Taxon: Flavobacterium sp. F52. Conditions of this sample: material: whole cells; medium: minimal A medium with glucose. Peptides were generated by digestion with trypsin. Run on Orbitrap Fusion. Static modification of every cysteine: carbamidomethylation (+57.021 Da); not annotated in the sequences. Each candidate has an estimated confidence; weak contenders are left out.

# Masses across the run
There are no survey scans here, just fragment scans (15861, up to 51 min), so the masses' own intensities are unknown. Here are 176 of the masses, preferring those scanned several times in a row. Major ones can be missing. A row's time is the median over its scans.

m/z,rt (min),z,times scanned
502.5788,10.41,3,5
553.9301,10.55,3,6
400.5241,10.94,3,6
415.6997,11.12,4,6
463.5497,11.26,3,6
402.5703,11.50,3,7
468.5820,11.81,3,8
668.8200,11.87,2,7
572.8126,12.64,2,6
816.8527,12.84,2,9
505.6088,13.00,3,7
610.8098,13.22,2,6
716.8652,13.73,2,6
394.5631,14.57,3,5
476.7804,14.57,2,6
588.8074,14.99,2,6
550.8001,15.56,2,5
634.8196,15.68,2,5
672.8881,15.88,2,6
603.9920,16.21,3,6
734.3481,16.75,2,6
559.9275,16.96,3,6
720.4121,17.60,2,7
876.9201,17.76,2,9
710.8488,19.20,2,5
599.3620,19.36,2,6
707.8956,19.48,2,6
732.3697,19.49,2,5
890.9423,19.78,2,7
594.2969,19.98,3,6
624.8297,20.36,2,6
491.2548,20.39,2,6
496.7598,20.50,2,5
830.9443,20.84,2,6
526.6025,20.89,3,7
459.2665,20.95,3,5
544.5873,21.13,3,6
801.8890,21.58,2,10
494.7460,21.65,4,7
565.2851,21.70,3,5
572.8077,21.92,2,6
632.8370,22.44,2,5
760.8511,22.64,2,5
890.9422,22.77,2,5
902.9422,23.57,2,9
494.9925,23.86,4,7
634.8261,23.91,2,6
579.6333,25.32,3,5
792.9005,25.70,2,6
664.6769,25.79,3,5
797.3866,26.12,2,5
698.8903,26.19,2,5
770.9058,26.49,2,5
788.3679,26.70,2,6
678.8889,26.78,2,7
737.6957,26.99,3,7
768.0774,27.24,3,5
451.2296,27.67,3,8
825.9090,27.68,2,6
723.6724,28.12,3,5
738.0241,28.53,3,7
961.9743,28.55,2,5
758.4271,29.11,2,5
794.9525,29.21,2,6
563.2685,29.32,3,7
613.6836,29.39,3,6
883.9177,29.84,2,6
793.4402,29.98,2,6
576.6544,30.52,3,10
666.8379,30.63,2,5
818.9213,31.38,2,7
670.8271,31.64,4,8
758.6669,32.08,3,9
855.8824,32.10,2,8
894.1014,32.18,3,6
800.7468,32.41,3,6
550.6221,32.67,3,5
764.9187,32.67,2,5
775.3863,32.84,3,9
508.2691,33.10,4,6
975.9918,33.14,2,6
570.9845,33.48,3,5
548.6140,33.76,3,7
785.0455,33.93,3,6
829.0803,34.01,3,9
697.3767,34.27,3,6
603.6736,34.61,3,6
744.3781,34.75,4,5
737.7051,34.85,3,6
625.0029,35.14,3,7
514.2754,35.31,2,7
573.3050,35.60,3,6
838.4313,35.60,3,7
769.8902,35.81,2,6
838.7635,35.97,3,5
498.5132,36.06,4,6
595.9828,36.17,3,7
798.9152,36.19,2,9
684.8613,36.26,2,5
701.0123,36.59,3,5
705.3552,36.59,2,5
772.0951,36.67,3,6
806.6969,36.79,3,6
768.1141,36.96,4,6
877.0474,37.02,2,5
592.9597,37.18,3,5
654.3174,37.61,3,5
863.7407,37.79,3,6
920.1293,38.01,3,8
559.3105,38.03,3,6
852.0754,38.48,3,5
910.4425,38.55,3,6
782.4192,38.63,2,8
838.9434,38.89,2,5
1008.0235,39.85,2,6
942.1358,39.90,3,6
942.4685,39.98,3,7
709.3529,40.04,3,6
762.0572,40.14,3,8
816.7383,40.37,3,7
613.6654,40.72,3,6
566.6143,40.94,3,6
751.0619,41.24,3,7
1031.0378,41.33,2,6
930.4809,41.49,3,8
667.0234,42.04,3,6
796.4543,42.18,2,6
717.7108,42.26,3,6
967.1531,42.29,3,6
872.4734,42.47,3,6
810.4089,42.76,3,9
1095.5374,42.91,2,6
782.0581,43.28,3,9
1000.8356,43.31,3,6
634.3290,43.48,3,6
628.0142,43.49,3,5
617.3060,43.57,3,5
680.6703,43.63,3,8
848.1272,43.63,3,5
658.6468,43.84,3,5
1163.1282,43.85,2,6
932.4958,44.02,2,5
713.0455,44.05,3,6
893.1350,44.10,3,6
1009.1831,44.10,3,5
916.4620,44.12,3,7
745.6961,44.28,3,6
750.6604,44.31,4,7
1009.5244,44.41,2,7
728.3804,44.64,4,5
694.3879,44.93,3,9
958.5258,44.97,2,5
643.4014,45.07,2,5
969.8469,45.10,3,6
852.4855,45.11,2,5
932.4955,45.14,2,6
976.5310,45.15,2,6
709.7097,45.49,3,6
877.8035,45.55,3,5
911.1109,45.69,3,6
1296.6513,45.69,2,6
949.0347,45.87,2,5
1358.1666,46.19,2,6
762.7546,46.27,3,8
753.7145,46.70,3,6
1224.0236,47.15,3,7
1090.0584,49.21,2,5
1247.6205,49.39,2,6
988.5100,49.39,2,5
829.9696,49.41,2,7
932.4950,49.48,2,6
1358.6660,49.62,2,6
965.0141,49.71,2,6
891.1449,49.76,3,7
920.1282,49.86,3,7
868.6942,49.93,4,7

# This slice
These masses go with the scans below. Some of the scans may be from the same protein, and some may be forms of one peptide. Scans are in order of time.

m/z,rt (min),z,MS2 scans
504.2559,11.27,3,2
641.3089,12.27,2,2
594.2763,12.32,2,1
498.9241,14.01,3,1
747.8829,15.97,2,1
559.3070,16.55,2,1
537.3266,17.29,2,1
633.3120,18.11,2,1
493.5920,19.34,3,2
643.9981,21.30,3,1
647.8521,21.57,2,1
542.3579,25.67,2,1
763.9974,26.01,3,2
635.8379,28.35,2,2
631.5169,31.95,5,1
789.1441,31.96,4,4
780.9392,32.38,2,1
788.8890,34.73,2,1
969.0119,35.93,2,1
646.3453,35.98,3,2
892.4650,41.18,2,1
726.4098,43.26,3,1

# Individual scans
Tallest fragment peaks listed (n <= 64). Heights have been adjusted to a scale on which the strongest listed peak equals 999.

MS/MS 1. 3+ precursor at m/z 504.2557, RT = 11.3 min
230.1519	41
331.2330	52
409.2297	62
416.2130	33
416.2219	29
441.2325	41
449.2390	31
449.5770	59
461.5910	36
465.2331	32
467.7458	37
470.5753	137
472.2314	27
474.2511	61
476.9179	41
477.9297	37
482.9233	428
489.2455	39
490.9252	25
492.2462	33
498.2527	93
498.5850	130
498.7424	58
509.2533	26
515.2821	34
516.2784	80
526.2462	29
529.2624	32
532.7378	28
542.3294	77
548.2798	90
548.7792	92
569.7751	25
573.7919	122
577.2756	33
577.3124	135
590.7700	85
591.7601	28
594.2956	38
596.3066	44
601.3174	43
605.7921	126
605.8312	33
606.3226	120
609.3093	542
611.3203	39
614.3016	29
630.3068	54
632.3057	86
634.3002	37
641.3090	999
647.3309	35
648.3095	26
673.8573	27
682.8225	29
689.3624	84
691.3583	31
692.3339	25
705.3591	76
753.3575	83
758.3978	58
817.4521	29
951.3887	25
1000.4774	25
Peptide: TKADVDKM(ox)GM(ox)ALAK (near certain, 99%)
From: Elongation factor G (fusA, A0ABY0LZK5, Flavobacterium anhuiense)
Annotated peaks: b(2) at 230.1519, y(3) at 331.2330, y(8)-CH4SO 2+ at 409.2297, b(4) at 416.2130, y(8) 2+ at 441.2325, y(13) 3+ at 470.5753, precursor-CH4SO 3+ at 482.9233, precursor-H2O 3+ at 498.2527, precursor-NH3 3+ at 498.5850, y(9) 2+ at 498.7424, b(5) at 515.2821, y(10)-CH4SO 2+ at 516.2784, y(6)-CH4SO at 542.3294, y(10) 2+ at 548.2798, y(10) 2+ M+1 at 548.7792, y(11)-CH4SO 2+ at 573.7919, b(11) 2+ at 590.7700, y(11) 2+ at 605.7921, y(6) at 606.3226, y(12)-CH4SO 2+ at 609.3093, b(6) at 630.3068, y(12)-H2O 2+ at 632.3057, y(12) 2+ at 641.3090, b(13) 2+ at 682.8225, y(7)-CH4SO at 689.3624, y(13) 2+ at 705.3591, y(7) at 753.3575, b(7) at 758.3978, y(8)-CH4SO at 817.4521

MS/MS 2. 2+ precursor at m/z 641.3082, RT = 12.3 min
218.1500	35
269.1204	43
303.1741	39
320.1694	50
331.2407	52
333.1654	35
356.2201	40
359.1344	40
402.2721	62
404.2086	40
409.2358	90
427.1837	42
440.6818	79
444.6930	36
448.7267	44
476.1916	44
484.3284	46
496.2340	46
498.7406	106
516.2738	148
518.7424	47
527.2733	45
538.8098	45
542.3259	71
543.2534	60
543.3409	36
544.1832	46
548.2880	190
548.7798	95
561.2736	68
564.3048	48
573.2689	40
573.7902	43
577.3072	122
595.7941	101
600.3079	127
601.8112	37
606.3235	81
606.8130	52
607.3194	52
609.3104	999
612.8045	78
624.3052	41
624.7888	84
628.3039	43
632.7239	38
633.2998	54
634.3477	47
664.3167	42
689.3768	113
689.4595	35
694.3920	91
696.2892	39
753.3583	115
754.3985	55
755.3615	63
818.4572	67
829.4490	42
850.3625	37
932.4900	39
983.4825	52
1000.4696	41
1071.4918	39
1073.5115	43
Compared with scan 1, the neutral mass is about 229.14 Da lighter. Recurring here: scan 1's y(6), y(7), y(9) 2+ and y(10) 2+. Moved by the same mass, divided by the ion's charge: scan 1's b(11) 2+ to 476.1916 (b(9) 2+ here).
Peptide: ADVDKM(ox)GM(ox)ALAK (very likely, 90%)
From: Elongation factor G (fusA, A0ABY0LZK5, Flavobacterium anhuiense)
Annotated peaks: y(2) at 218.1500, y(4) at 402.2721, b(8) 2+ at 440.6818, b(9) 2+ at 476.1916, y(9) 2+ at 498.7406, y(6)-CH4SO at 542.3259, y(10) 2+ at 548.2880, y(6) at 606.3235, precursor-CH4SO 2+ at 609.3104, y(7) at 753.3583, y(9)-CH4SO at 932.4900, b(10)-CH4SO at 1000.4696

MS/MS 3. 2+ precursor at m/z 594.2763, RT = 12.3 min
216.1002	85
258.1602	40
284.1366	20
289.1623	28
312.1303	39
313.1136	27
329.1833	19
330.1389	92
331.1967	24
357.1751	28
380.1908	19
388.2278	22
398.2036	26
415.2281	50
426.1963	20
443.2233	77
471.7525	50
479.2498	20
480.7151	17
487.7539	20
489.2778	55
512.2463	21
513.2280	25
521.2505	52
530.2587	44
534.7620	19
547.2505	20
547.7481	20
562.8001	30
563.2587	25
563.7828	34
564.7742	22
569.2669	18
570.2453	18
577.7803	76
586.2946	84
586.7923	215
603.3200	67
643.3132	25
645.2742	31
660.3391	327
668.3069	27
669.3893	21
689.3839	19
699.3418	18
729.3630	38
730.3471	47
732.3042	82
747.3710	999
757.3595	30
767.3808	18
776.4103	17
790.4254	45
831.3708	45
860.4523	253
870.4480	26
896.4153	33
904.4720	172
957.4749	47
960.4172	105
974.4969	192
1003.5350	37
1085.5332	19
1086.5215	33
Peptide: NIEVSGEM(ox)HR (very likely, 90%)
From: Undecaprenyl-phosphate 4-deoxy-4-formamido-L-arabinose transferase (arnC, A0AAC9GIF2, Flavobacterium anhuiense)
Annotated peaks: a(3) at 329.1833, b(3) at 357.1751, y(8) 2+ at 480.7151, y(4)-H2O at 570.2453, y(5) at 645.2742, y(6)-CH4SO at 668.3069, y(6) at 732.3042, y(7)-CH4SO at 767.3808, y(7) at 831.3708, y(8)-CH4SO at 896.4153, y(8) at 960.4172

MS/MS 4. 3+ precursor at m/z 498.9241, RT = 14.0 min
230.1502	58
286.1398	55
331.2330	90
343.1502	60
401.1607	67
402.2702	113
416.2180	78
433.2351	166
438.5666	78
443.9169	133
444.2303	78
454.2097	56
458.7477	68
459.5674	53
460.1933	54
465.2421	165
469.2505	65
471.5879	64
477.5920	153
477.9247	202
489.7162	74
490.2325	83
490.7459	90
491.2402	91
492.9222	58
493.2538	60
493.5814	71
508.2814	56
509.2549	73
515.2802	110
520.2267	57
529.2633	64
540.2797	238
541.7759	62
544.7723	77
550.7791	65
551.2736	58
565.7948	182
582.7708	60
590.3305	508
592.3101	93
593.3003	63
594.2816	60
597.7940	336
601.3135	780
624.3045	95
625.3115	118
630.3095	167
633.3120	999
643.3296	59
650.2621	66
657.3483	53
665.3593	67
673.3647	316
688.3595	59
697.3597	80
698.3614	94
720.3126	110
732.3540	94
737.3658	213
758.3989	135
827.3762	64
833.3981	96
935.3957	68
Relative to scan 1, the neutral mass is about 15.99 Da lighter. The peaks in common include scan 1's b(2), b(5), b(6), b(7) and y(3). Shifted by that mass, divided by the ion's charge: scan 1's b(11) 2+ to 582.7708, y(6) to 590.3305, y(7) to 737.3658, y(8) 2+ to 433.2351, y(9) 2+ to 490.7459.
Peptide: TKADVDKM(ox)GMALAK (near certain, 98%)
From: Elongation factor G (fusA, A0ABY0LZK5, Flavobacterium anhuiense)
Annotated peaks: b(2) at 230.1502, int. ADV at 286.1398, y(3) at 331.2330, y(4) at 402.2702, y(8) 2+ at 433.2351, y(9)-CH4SO 2+ at 458.7477, y(13) 3+ at 465.2421, precursor-CH4SO 3+ at 477.5920, precursor-CH4SO 3+ M+1 at 477.9247, int. VDKM(ox) at 490.2325, y(9) 2+ at 490.7459, precursor-H2O 3+ at 492.9222, precursor-NH3 3+ at 493.2538, y(10)-CH4SO 2+ at 508.2814, b(5) at 515.2802, y(10) 2+ at 540.2797, y(11)-CH4SO 2+ at 565.7948, b(11) 2+ at 582.7708, y(6) at 590.3305, y(11) 2+ at 597.7940, y(12)-CH4SO 2+ at 601.3135, y(12)-H2O 2+ at 624.3045, b(6) at 630.3095, y(12) 2+ at 633.3120, y(13)-CH4SO 2+ at 665.3593, y(7)-CH4SO at 673.3647, y(13)-H2O 2+ at 688.3595, y(13) 2+ at 697.3597, y(7) at 737.3658, b(7) at 758.3989

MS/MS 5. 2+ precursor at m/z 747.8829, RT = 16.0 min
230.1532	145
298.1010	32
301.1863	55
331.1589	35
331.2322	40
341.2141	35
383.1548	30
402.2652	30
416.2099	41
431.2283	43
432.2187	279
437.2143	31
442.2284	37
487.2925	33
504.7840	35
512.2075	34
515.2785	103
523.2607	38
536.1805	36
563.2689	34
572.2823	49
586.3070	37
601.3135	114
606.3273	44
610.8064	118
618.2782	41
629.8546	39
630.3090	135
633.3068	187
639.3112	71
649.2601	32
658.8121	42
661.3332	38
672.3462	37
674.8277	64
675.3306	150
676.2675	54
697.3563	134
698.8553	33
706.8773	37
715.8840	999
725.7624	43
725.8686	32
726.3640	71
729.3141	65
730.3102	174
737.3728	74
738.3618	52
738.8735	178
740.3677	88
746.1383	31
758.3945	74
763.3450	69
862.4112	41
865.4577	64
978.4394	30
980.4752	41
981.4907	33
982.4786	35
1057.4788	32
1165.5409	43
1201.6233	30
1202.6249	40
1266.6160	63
Same neutral mass as scan 4, in a different charge state, but 2 min later. A modification may sit on another residue here, which would move the fragments between the two sites. Recurring here: that scan's b(5), b(6), b(7), y(3), y(4), y(7), y(12) 2+ and y(13) 2+.
Peptide: TKADVDKMGM(ox)ALAK (very likely, 95%); alternatively TKADVDKM(ox)GMALAK (long shot, 5%)
From: Elongation factor G (fusA, A0ABY0LZK5, Flavobacterium anhuiense)
Annotated peaks (best match): b(2) at 230.1532, b(3) at 301.1863, y(3) at 331.2322, y(4) at 402.2652, b(4) at 416.2099, b(5) at 515.2785, y(12)-CH4SO 2+ at 601.3135, y(6) at 606.3273, b(6) at 630.3090, y(12) 2+ at 633.3068, b(12) 2+ at 639.3112, b(13) 2+ at 674.8277, y(13) 2+ at 697.3563, precursor-CH4SO 2+ at 715.8840, y(7) at 737.3728, precursor-H2O 2+ at 738.8735, b(7) at 758.3945, y(8) at 865.4577, y(9) at 980.4752, y(12)-CH4SO at 1201.6233, y(12)-CH4SO M+1 at 1202.6249

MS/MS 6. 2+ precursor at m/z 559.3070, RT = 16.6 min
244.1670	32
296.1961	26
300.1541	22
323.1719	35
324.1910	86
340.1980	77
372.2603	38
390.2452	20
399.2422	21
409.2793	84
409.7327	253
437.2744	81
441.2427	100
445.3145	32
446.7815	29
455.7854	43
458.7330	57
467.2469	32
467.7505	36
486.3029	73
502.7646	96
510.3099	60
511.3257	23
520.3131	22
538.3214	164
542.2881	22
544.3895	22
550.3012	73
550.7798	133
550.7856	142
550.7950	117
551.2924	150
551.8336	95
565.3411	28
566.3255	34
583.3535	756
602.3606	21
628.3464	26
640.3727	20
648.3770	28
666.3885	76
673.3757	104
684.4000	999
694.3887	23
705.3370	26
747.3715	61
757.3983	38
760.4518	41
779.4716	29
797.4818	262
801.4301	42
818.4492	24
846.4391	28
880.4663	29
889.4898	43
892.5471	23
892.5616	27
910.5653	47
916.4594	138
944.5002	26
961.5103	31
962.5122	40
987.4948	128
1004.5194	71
Peptide: LADQYRVPR (near certain, 98%)
From: Elongation factor G (fusA, A0ABY0LZK5, Flavobacterium anhuiense)
Annotated peaks: b(3) at 300.1541, y(6) 2+ at 409.7327, y(7)-NH3 2+ at 458.7330, y(7) 2+ at 467.2469, y(7) 2+ M+1 at 467.7505, y(8) 2+ at 502.7646, y(4)-NH3 at 510.3099, precursor-H2O 2+ at 550.3012, precursor-NH3 2+ at 550.7950, precursor-NH3 2+ M+1 at 551.2924, y(5)-NH3 at 673.3757, b(6) at 747.3715, y(6)-NH3 at 801.4301, y(6) at 818.4492, b(7) at 846.4391, y(7)-NH3 at 916.4594, y(8)-NH3 at 987.4948, y(8) at 1004.5194

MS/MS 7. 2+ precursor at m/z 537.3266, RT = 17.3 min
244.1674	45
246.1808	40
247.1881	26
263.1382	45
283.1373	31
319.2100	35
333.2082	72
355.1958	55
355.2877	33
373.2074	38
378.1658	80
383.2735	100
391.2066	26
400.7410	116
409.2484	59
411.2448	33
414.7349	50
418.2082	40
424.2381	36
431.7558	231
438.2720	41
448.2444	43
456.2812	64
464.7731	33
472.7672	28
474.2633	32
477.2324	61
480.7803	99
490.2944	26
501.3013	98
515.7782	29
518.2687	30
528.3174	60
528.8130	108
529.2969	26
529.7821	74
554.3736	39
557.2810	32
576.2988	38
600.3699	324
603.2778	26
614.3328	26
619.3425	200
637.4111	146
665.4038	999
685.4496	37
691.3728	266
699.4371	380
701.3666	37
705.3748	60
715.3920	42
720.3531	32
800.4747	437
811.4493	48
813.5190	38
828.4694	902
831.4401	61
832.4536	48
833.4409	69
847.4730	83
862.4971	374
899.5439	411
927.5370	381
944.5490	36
Peptide: LLRPGQYVK (near certain, 99%)
From: Multidrug resistance protein MexA (mexA_2, A0AAC9D186, Flavobacterium anhuiense)
Annotated peaks: y(2) at 246.1808, int. YV at 263.1382, int. PGQ at 283.1373, b(6) 2+ at 333.2082, b(3) at 383.2735, y(3) at 409.2484, b(7) 2+ at 414.7349, y(7) 2+ at 424.2381, y(8) 2+ at 480.7803, precursor-H2O 2+ at 528.3174, precursor-NH3 2+ at 528.8130, a(6) at 637.4111, b(6) at 665.4038, y(6) at 691.3728, a(7) at 800.4747, b(7)-NH3 at 811.4493, b(7) at 828.4694, y(7) at 847.4730, a(8) at 899.5439, b(8) at 927.5370

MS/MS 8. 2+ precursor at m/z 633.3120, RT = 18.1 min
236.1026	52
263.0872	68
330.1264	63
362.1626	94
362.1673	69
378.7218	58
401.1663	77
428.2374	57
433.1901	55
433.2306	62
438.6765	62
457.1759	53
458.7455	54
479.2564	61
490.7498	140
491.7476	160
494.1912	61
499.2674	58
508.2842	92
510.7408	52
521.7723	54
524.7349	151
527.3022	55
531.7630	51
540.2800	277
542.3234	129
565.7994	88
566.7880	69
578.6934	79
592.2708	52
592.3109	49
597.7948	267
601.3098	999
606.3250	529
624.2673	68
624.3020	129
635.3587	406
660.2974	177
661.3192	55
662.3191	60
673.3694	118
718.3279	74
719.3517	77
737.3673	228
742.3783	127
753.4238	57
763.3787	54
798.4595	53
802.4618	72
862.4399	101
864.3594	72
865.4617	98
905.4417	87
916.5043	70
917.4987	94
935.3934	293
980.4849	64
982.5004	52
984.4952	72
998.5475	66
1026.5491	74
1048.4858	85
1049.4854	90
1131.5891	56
Against scan 2, this peptide measures about 15.99 Da lighter. Recurring here: scan 2's y(6). Shifted by that mass, divided by the ion's charge: that scan's y(7) to 737.3673, y(9) 2+ to 490.7498, y(10) 2+ to 540.2800.
Peptide: ADVDKMGM(ox)ALAK (near certain, 99%)
From: Elongation factor G (fusA, A0ABY0LZK5, Flavobacterium anhuiense)
Annotated peaks: int. DVD at 330.1264, b(4) at 401.1663, y(8) 2+ at 433.2306, y(9)-CH4SO 2+ at 458.7455, y(9) 2+ at 490.7498, y(10)-CH4SO 2+ at 508.2842, b(10) 2+ at 524.7349, y(10)-NH3 2+ at 531.7630, y(10) 2+ at 540.2800, y(11)-CH4SO 2+ at 565.7994, y(11) 2+ at 597.7948, precursor-CH4SO 2+ at 601.3098, y(6) at 606.3250, precursor-H2O 2+ at 624.3020, b(6) at 660.2974, y(7)-CH4SO at 673.3694, y(7) at 737.3673, b(8) at 864.3594, y(8) at 865.4617, b(9) at 935.3934, y(9) at 980.4849, b(10) at 1048.4858, b(10) M+1 at 1049.4854

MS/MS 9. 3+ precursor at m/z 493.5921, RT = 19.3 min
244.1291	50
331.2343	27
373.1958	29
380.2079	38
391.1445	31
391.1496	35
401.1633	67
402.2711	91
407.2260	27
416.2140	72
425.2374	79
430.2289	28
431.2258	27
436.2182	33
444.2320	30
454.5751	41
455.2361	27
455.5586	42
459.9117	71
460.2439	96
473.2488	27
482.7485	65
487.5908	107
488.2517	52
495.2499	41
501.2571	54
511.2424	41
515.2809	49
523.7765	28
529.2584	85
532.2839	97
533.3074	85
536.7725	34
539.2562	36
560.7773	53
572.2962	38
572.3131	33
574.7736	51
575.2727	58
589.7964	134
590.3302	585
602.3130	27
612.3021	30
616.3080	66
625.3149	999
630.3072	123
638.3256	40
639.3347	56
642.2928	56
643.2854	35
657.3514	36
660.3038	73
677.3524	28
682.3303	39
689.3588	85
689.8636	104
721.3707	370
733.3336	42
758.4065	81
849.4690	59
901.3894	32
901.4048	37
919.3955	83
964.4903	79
Relative to scan 4, this peptide measures about 16.00 Da lighter. Recurring here: scan 4's b(5), b(6), b(7), y(3), y(4) and y(6). Moved by the same mass, divided by the ion's charge: that scan's b(11) 2+ to 574.7736, y(7) to 721.3707, y(8) 2+ to 425.2374, y(9) 2+ to 482.7485, y(10) 2+ to 532.2839.
Peptide: TKADVDKMGMALAK (near certain, 99%)
From: Elongation factor G (fusA, A0ABY0LZK5, Flavobacterium anhuiense)
Annotated peaks: int. DK at 244.1291, y(3) at 331.2343, int. MGMA at 391.1445, int. ADVD at 401.1633, y(4) at 402.2711, b(4) at 416.2140, y(8) 2+ at 425.2374, b(8)-H2O 2+ at 436.2182, y(13) 3+ at 459.9117, y(13) 3+ M+1 at 460.2439, y(9) 2+ at 482.7485, precursor-H2O 3+ at 487.5908, b(5) at 515.2809, y(10)-NH3 2+ at 523.7765, y(10) 2+ at 532.2839, y(5) at 533.3074, b(10) 2+ at 539.2562, b(11) 2+ at 574.7736, b(11) 2+ M+1 at 575.2727, y(11) 2+ at 589.7964, y(6) at 590.3302, a(6) at 602.3130, b(6)-H2O at 612.3021, y(12)-H2O 2+ at 616.3080, y(12) 2+ at 625.3149, b(6) at 630.3072, y(13) 2+ at 689.3588, y(13) 2+ M+1 at 689.8636, y(7) at 721.3707, b(7) at 758.4065, y(8) at 849.4690, y(9) at 964.4903

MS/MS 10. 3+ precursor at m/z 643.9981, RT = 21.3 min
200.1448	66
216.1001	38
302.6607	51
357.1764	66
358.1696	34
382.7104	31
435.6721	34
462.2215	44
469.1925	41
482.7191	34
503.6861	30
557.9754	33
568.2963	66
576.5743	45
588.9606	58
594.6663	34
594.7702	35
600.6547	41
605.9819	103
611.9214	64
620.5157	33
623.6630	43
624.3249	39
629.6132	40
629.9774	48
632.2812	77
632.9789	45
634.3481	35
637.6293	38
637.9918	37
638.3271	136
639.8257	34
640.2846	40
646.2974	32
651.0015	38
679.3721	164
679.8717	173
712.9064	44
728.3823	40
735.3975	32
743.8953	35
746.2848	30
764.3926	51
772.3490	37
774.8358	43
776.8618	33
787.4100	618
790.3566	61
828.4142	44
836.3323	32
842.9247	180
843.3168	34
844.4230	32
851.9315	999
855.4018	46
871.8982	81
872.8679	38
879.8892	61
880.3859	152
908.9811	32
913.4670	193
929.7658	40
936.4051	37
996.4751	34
Peptide: NIESEPIRIDETTEKR (very likely, 90%)
From: Glyoxylase I family protein (SAMN02927916_2944, A0ABY0LYB9, Flavobacterium anhuiense)
Annotated peaks: b(3) at 357.1764, y(15) 3+ at 605.9819, y(5) at 634.3481, precursor-H2O 3+ at 637.9918, precursor-NH3 3+ at 638.3271, y(11) 2+ at 679.3721, y(11) 2+ M+1 at 679.8717, y(12) 2+ at 743.8953, y(13) 2+ at 787.4100, y(14)-H2O 2+ at 842.9247, y(14) 2+ at 851.9315

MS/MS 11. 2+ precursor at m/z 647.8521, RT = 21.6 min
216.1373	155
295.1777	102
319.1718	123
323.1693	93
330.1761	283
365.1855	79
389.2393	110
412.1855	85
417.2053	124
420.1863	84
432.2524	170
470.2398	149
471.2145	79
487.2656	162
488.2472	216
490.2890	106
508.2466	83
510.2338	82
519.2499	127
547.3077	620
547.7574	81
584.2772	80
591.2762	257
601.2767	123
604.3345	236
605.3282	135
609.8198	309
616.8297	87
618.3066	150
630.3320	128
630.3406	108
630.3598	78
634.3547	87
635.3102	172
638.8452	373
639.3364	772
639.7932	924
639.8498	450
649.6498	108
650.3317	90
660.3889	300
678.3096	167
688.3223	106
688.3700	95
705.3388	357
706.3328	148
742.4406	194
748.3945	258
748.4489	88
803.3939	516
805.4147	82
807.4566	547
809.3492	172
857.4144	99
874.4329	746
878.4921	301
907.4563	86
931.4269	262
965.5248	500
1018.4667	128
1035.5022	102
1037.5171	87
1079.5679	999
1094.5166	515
Peptide: SKNSAFLGTELK (near certain, 99%)
From: Amidohydrolase (NU08_3613, A0A444VUU8, Flavobacterium anhuiense)
Annotated peaks: b(3) at 330.1761, y(3) at 389.2393, b(4) at 417.2053, int. NSAF at 420.1863, b(5)-NH3 at 471.2145, b(5) at 488.2472, y(4) at 490.2890, y(5) at 547.3077, y(11) 2+ at 604.3345, b(6) at 635.3102, precursor-H2O 2+ at 638.8452, precursor-NH3 2+ at 639.3364, y(6) at 660.3889, b(7) at 748.3945, b(8) at 805.4147, y(7) at 807.4566, y(8) at 878.4921, y(9) at 965.5248, b(10) at 1035.5022, y(10) at 1079.5679

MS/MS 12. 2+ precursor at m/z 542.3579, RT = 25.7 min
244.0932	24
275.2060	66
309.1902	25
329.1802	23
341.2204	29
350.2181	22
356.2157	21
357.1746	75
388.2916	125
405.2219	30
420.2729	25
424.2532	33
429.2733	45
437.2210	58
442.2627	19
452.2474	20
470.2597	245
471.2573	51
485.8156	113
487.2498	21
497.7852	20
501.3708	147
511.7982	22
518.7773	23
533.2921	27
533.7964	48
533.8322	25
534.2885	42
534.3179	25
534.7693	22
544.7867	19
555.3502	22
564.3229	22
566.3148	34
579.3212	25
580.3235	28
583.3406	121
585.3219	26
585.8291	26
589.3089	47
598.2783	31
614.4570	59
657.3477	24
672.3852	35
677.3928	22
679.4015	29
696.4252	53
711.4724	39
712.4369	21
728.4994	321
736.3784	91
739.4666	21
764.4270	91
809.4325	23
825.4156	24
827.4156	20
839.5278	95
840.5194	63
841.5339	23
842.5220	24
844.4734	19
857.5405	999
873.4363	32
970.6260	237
Peptide: NELILLKIK (very likely, 95%)
From: DUF4907 domain-containing protein (BB050_00925, A0AAC9D077, Flavobacterium anhuiense)
Annotated peaks: b(2) at 244.0932, a(3) at 329.1802, int. ELI at 356.2157, b(3) at 357.1746, y(3) at 388.2916, a(4) at 442.2627, b(4)-H2O at 452.2474, b(4) at 470.2597, y(4) at 501.3708, a(5) at 555.3502, b(5)-NH3 at 566.3148, b(5) at 583.3406, y(5) at 614.4570, b(6)-NH3 at 679.4015, b(6) at 696.4252

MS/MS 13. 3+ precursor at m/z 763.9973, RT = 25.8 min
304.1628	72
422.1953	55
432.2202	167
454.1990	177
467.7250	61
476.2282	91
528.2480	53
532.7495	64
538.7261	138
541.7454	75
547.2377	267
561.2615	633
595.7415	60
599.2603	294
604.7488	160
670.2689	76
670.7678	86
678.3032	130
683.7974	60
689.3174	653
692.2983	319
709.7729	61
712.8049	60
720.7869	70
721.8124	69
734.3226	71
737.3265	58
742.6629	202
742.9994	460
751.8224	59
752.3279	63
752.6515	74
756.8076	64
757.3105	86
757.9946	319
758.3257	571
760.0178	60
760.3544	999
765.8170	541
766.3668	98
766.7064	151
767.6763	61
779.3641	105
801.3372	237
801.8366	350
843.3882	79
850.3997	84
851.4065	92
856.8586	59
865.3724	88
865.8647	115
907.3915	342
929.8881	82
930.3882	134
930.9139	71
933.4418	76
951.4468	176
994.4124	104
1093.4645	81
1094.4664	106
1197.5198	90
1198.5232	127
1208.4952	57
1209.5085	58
Peptide: IGEVHDGAATMDWM(ox)AQEQER (near certain, 99%)
From: Elongation factor G (fusA, A0ABY0LZK5, Flavobacterium anhuiense)
Annotated peaks: y(2) at 304.1628, y(3) at 432.2202, y(7) 2+ at 454.1990, b(10) 2+ at 476.2282, b(11)-H2O 2+ at 532.7495, y(8)-NH3 2+ at 538.7261, b(11) 2+ at 541.7454, y(8) 2+ at 547.2377, y(4) at 561.2615, y(9)-H2O 2+ at 595.7415, b(12) 2+ at 599.2603, y(9) 2+ at 604.7488, y(10) 2+ at 670.2689, y(10) 2+ M+1 at 670.7678, y(5) at 689.3174, b(13) 2+ at 692.2983, y(11) 2+ at 720.7869, precursor-CH4SO 3+ at 742.6629, precursor-CH4SO 3+ M+1 at 742.9994, b(14)-H2O 2+ at 756.8076, b(14)-H2O 2+ M+1 at 757.3105, precursor-H2O 3+ at 757.9946, precursor-NH3 3+ at 758.3257, y(6) at 760.3544, b(14) 2+ at 765.8170, b(8) at 779.3641, b(15) 2+ at 801.3372, b(15) 2+ M+1 at 801.8366, y(7)-CH4SO at 843.3882, b(9) at 850.3997, b(9) M+1 at 851.4065, b(16)-NH3 2+ at 856.8586, b(16) 2+ at 865.3724, y(7) at 907.3915, b(17) 2+ at 929.8881, b(17) 2+ M+1 at 930.3882, b(10)-H2O at 933.4418, b(10) at 951.4468, y(8) at 1093.4645, y(8) M+1 at 1094.4664, b(12) at 1197.5198, b(12) M+1 at 1198.5232, y(9) at 1208.4952, y(9) M+1 at 1209.5085

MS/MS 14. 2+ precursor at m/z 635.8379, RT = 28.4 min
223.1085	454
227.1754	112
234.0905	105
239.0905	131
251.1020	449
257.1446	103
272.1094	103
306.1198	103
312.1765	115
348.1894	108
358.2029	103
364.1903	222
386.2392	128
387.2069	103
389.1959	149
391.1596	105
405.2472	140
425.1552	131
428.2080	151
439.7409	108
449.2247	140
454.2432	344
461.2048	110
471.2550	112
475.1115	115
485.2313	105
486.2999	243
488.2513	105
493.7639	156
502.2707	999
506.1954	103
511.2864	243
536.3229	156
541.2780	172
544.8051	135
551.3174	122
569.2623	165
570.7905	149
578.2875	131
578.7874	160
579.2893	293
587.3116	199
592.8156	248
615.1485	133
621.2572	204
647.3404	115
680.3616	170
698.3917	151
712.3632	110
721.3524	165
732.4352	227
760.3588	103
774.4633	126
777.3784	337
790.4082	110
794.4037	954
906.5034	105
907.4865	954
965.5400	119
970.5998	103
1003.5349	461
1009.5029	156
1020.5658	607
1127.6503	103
Peptide: SYLLNEFEKK (near certain, 99%)
From: Tryptophan 2 3-dioxygenase (Vermilion)-like protein (NU08_1718, A0A444W0I1, Flavobacterium anhuiense)
Annotated peaks: a(2) at 223.1085, int. LL at 227.1754, b(2) at 251.1020, b(3) at 364.1903, y(3)-H2O at 386.2392, y(6)-NH3 2+ at 389.1959, int. NEF at 391.1596, y(7) 2+ at 454.2432, y(8)-NH3 2+ at 502.2707, y(4) at 551.3174, y(5) at 680.3616, y(6)-NH3 at 777.3784, y(6) at 794.4037, y(7) at 907.4865, y(8)-NH3 at 1003.5349, y(8) at 1020.5658

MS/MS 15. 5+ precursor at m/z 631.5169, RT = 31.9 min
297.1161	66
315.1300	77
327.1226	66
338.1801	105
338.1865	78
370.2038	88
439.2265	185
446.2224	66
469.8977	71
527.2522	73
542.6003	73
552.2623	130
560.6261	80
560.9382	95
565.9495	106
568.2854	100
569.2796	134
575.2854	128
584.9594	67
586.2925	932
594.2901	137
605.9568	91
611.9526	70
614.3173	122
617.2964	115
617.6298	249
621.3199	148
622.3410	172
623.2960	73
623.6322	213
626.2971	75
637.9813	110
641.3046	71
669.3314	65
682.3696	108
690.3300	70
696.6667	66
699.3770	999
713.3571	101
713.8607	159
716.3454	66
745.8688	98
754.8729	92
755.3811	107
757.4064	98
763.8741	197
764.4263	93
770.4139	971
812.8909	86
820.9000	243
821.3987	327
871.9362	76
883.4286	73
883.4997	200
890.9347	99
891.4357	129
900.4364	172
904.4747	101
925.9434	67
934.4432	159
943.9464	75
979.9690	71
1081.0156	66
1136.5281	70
Peptide: EKKEEIFAQHGGATNTGSAEGQIALFTYR (very likely, 90%)
From: Small ribosomal subunit protein uS15 (rpsO, A0A1G5B0E8, Flavobacterium anhuiense)
Annotated peaks: int. EGQ-H2O at 297.1161, int. EGQ at 315.1300, y(2) at 338.1801, b(6)-H2O 2+ at 370.2038, y(3) at 439.2265, y(4)-H2O at 568.2854, y(4) at 586.2925, b(12)-NH3 2+ at 669.3314, y(5) at 699.3770, b(13) 2+ at 713.3571, b(13) 2+ M+1 at 713.8607, b(14)-H2O 2+ at 754.8729, b(14)-H2O 2+ M+1 at 755.3811, b(6) at 757.4064, b(14) 2+ at 763.8741, y(6) at 770.4139, b(15) 2+ at 820.9000, b(15) 2+ M+1 at 821.3987, y(7) at 883.4997, b(17)-H2O 2+ at 890.9347, b(17)-NH3 2+ at 891.4357, y(17) 2+ at 900.4364, b(7) at 904.4747, b(18)-H2O 2+ at 934.4432, y(21)-H2O 2+ at 1081.0156

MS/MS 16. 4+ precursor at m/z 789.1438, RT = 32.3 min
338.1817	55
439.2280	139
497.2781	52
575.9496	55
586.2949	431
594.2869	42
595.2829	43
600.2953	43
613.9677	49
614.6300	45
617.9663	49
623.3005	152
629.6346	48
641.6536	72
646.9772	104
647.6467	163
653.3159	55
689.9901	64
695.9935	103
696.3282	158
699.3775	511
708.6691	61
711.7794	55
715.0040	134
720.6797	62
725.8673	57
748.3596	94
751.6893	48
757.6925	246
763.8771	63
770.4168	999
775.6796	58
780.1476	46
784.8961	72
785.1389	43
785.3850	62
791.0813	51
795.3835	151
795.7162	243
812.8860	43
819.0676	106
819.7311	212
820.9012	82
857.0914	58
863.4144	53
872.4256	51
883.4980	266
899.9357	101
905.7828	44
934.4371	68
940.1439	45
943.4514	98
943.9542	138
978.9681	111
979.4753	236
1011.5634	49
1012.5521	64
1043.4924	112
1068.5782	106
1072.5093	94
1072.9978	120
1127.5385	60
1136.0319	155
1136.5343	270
The same neutral mass as scan 15, in a different charge state and at about the same time. Shared peaks include that scan's b(14) 2+, b(15) 2+, y(2), y(3), y(4), y(5), y(6) and y(7).
Peptide: EKKEEIFAQHGGATNTGSAEGQIALFTYR (very likely, 90%)
From: Small ribosomal subunit protein uS15 (rpsO, A0A1G5B0E8, Flavobacterium anhuiense)
Annotated peaks: y(2) at 338.1817, y(3) at 439.2280, y(4) at 586.2949, b(17) 3+ at 600.2953, b(20) 3+ at 695.9935, b(20) 3+ M+1 at 696.3282, y(5) at 699.3775, b(21) 3+ at 715.0040, b(22) 3+ at 757.6925, b(14) 2+ at 763.8771, y(6) at 770.4168, b(23) 3+ at 795.3835, b(23) 3+ M+1 at 795.7162, b(24) 3+ at 819.0676, b(15) 2+ at 820.9012, y(7) at 883.4980, b(17) 2+ at 899.9357, b(26) 3+ at 905.7828, b(18)-H2O 2+ at 934.4371, b(18) 2+ at 943.4514, b(18) 2+ M+1 at 943.9542, b(19) 2+ at 978.9681, b(19) 2+ M+1 at 979.4753, y(8) at 1011.5634, b(20) 2+ at 1043.4924, y(9) at 1068.5782, b(22) 2+ at 1136.0319, b(22) 2+ M+1 at 1136.5343

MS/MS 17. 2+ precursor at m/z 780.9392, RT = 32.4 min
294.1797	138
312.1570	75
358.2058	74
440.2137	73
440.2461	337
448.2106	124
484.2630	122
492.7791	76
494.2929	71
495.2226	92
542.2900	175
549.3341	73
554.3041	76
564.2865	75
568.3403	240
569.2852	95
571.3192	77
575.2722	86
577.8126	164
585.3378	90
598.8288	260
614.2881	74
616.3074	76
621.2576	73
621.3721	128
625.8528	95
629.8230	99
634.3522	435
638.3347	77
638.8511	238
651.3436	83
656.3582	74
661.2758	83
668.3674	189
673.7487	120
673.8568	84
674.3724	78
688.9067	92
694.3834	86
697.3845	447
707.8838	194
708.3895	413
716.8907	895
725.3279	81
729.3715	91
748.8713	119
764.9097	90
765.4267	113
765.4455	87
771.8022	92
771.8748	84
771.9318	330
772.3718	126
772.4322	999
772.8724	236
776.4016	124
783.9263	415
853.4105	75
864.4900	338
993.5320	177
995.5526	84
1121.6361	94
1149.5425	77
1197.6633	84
Peptide: KPDVKEPFAALAFK (near certain, 99%)
From: Elongation factor G (fusA, A0ABY0LZK5, Flavobacterium anhuiense)
Annotated peaks: y(2) at 294.1797, b(4) at 440.2461, b(10) 2+ at 542.2900, y(5) at 549.3341, b(5) at 568.3403, int. PDVKE at 569.2852, int. PFAALA at 571.3192, b(11) 2+ at 598.8288, b(12) 2+ at 634.3522, y(12) 2+ at 668.3674, b(6) at 697.3845, b(13) 2+ at 707.8838, y(13) 2+ at 716.8907, precursor-H2O 2+ at 771.9318, precursor-NH3 2+ at 772.4322, y(8) at 864.4900, y(9) at 993.5320, y(10) at 1121.6361

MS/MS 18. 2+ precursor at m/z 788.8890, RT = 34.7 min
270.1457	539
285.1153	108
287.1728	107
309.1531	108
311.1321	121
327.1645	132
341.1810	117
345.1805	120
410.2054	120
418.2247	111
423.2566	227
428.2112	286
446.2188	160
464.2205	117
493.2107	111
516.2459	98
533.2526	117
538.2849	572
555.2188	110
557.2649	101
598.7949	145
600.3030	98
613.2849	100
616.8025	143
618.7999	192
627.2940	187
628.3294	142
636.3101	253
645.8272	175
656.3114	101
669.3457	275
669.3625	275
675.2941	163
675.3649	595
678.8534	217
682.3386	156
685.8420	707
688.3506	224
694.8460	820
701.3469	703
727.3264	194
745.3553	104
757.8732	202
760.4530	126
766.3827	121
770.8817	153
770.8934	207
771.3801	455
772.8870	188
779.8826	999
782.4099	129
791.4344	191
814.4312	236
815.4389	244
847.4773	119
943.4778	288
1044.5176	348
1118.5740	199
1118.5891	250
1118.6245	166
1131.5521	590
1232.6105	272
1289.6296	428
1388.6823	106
Peptide: STVGTSTEIYDYIK (very likely, 85%); alternatively STVGTSTEIYDYLK (long shot, 15%)
From: UvrABC system protein A (SAMN02927916_1489, A0ABY0LIG4, Flavobacterium anhuiense)
Annotated peaks (best match): b(3)-H2O at 270.1457, b(4)-H2O at 327.1645, b(4) at 345.1805, a(5) at 418.2247, y(3) at 423.2566, b(5)-H2O at 428.2112, b(5) at 446.2188, b(6) at 533.2526, y(4) at 538.2849, y(9)-H2O 2+ at 557.2649, y(10) 2+ at 616.8025, y(11)-H2O 2+ at 636.3101, y(12)-H2O 2+ at 685.8420, y(12) 2+ at 694.8460, y(5) at 701.3469, precursor-H2O 2+ at 779.8826, y(6) at 814.4312, y(6) M+1 at 815.4389, y(7) at 943.4778, y(8) at 1044.5176, y(9) at 1131.5521, y(10) at 1232.6105, y(11) at 1289.6296, y(12) at 1388.6823

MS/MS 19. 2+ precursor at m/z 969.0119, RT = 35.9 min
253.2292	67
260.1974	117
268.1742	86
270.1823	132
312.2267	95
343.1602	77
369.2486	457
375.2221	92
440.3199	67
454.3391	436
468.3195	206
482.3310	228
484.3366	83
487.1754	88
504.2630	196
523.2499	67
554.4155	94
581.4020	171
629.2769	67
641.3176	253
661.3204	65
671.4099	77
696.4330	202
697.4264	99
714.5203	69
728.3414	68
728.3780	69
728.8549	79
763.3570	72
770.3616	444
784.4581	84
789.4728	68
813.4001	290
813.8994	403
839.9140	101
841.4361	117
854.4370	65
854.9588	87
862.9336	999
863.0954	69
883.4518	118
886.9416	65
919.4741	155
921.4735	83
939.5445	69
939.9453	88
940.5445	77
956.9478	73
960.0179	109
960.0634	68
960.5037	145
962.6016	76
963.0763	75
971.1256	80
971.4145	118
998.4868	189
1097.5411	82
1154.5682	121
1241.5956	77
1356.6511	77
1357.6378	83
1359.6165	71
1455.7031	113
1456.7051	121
Peptide: VIVGIVDSGVDIEHEDLK (near certain, 99%)
Annotated peaks: y(2) at 260.1974, int. IVG at 270.1823, b(3) at 312.2267, b(4) at 369.2486, y(3) at 375.2221, a(5) at 454.3391, b(5) at 482.3310, y(4) at 504.2630, b(6) at 581.4020, y(5) at 641.3176, b(7) at 696.4330, y(13) 2+ at 728.3414, y(6) at 770.3616, y(15) 2+ at 813.4001, y(15) 2+ M+1 at 813.8994, y(16)-NH3 2+ at 854.4370, y(16) 2+ at 862.9336, y(7) at 883.4518, b(17)-H2O 2+ at 886.9416, y(17) 2+ at 919.4741, b(10) at 939.5445, b(10) M+1 at 940.5445, precursor-H2O 2+ at 960.0179, precursor-NH3 2+ at 960.5037, y(8) at 998.4868, y(9) at 1097.5411, y(10) at 1154.5682, y(11) at 1241.5956, y(13) at 1455.7031, y(13) M+1 at 1456.7051

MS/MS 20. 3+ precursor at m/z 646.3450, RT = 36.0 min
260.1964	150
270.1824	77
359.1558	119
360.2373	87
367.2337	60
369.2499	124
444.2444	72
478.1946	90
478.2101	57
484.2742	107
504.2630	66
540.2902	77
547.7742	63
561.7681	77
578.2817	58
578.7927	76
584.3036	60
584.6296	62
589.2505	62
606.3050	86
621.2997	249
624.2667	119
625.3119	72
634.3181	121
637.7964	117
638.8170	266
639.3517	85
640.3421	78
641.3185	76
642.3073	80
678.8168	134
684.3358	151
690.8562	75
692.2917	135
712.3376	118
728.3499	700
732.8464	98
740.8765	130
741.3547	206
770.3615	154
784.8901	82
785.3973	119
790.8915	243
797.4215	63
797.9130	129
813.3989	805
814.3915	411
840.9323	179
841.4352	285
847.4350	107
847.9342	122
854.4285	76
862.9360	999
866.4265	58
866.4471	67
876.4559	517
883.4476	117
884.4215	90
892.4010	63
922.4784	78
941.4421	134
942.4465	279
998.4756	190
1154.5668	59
The same neutral mass as scan 19, at another charge and at about the same time. Shared peaks include scan 19's y(5), y(6), y(7), y(8), y(10), y(13) 2+, y(15) 2+ and y(16) 2+.
Peptide: VIVGIVDSGVDIEHEDLK (near certain, 99%)
Annotated peaks: y(2) at 260.1964, int. IVG at 270.1824, int. VDSG at 359.1558, b(4) at 369.2499, y(4) at 504.2630, y(11) 2+ at 621.2997, precursor-H2O 3+ at 640.3421, y(5) at 641.3185, y(12) 2+ at 678.8168, y(13) 2+ at 728.3499, y(6) at 770.3615, y(14) 2+ at 784.8901, y(14) 2+ M+1 at 785.3973, y(15) 2+ at 813.3989, y(16)-NH3 2+ at 854.4285, y(16) 2+ at 862.9360, y(7)-NH3 at 866.4265, y(7) at 883.4476, y(8) at 998.4756, y(10) at 1154.5668

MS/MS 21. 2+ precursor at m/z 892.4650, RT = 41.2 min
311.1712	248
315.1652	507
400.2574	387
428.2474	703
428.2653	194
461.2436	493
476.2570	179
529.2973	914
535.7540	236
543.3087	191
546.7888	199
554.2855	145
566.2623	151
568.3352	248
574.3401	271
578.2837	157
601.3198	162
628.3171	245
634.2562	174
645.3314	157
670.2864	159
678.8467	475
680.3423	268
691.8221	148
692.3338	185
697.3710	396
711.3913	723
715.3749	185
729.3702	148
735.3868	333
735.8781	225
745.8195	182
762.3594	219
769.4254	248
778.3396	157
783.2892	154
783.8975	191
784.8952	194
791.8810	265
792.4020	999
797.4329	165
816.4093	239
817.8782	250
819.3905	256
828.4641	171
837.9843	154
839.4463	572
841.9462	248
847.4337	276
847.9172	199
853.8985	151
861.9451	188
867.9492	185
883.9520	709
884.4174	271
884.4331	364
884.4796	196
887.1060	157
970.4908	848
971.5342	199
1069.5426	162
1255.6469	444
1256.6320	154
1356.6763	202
Peptide: TVNITWVMQHLNTAR (near certain, 99%)
From: Tryptophan 2 3-dioxygenase (Vermilion)-like protein (NU08_1718, A0A444W0I1, Flavobacterium anhuiense)
Annotated peaks: b(3) at 315.1652, a(4) at 400.2574, b(4) at 428.2474, y(4) at 461.2436, b(5) at 529.2973, y(5) at 574.3401, y(10) 2+ at 628.3171, y(11) 2+ at 678.8467, b(6)-H2O at 697.3710, y(6) at 711.3913, b(6) at 715.3749, y(12) 2+ at 735.3868, y(13)-NH3 2+ at 783.8975, y(13) 2+ at 792.4020, b(7)-NH3 at 797.4329, y(7) at 839.4463, y(14) 2+ at 841.9462, precursor-NH3 2+ at 883.9520, y(8) at 970.4908, y(9) at 1069.5426, y(10) at 1255.6469, y(11) at 1356.6763

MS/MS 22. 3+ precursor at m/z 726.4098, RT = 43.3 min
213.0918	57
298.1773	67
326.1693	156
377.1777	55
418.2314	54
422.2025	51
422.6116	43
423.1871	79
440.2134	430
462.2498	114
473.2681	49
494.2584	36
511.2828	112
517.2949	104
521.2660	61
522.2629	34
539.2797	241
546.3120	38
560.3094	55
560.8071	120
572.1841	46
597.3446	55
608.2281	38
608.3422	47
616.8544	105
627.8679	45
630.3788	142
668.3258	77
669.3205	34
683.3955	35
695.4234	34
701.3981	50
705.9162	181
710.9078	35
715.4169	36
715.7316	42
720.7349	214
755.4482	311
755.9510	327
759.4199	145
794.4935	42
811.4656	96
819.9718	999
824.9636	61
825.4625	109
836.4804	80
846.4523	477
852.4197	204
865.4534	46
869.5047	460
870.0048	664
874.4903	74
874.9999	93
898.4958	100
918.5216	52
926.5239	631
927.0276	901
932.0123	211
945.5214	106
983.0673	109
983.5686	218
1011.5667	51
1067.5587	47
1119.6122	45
Peptide: no peptide assigned

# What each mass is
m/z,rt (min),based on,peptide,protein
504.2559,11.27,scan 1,TKADVDKM(ox)GM(ox)ALAK,fusA
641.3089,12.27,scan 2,ADVDKM(ox)GM(ox)ALAK,fusA
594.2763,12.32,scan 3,NIEVSGEM(ox)HR,arnC
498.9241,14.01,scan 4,TKADVDKM(ox)GMALAK,fusA
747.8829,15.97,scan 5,TKADVDKMGM(ox)ALAK (site uncertain),fusA
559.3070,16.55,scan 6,LADQYRVPR,fusA
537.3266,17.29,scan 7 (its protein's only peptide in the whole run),LLRPGQYVK,Multidrug resistance protein MexA (A0AAC9D186) (rests on one peptide)
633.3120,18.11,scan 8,ADVDKMGM(ox)ALAK,fusA
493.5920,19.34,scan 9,TKADVDKMGMALAK,fusA
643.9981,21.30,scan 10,NIESEPIRIDETTEKR,Glyoxylase I family protein (A0ABY0LYB9)
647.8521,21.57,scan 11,SKNSAFLGTELK,Amidohydrolase (A0A444VUU8)
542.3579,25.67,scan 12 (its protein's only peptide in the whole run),NELILLKIK,DUF4907 domain-containing protein (A0AAC9D077) (rests on one peptide)
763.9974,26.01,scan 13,IGEVHDGAATMDWM(ox)AQEQER,fusA
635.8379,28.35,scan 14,SYLLNEFEKK,Tryptophan 2 3-dioxygenase (Vermilion)-like protein (A0A444W0I1)
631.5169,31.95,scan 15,EKKEEIFAQHGGATNTGSAEGQIALFTYR,rpsO
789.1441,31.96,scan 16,EKKEEIFAQHGGATNTGSAEGQIALFTYR,rpsO
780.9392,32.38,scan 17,KPDVKEPFAALAFK,fusA
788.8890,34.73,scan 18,STVGTSTEIYDYIK,UvrABC system protein A (A0ABY0LIG4)
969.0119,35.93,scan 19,VIVGIVDSGVDIEHEDLK,-
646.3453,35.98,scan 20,VIVGIVDSGVDIEHEDLK,-
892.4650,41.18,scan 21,TVNITWVMQHLNTAR,Tryptophan 2 3-dioxygenase (Vermilion)-like protein (A0A444W0I1)
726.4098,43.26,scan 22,unknown,-

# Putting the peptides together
- Scans 1, 2, 4, 5, 6, 8, 9, 13 and 17: 5 peptides of Elongation factor G (fusA, A0ABY0LZK5, Flavobacterium anhuiense). These scans cover residues 38-57, 133-141, 321-334 and 435-448 of its 718 residues.
- Scans 14 and 21: 2 peptides of Tryptophan 2 3-dioxygenase (Vermilion)-like protein (NU08_1718, A0A444W0I1, Flavobacterium anhuiense). These scans cover residues 195-204 and 248-262 of its 313 residues.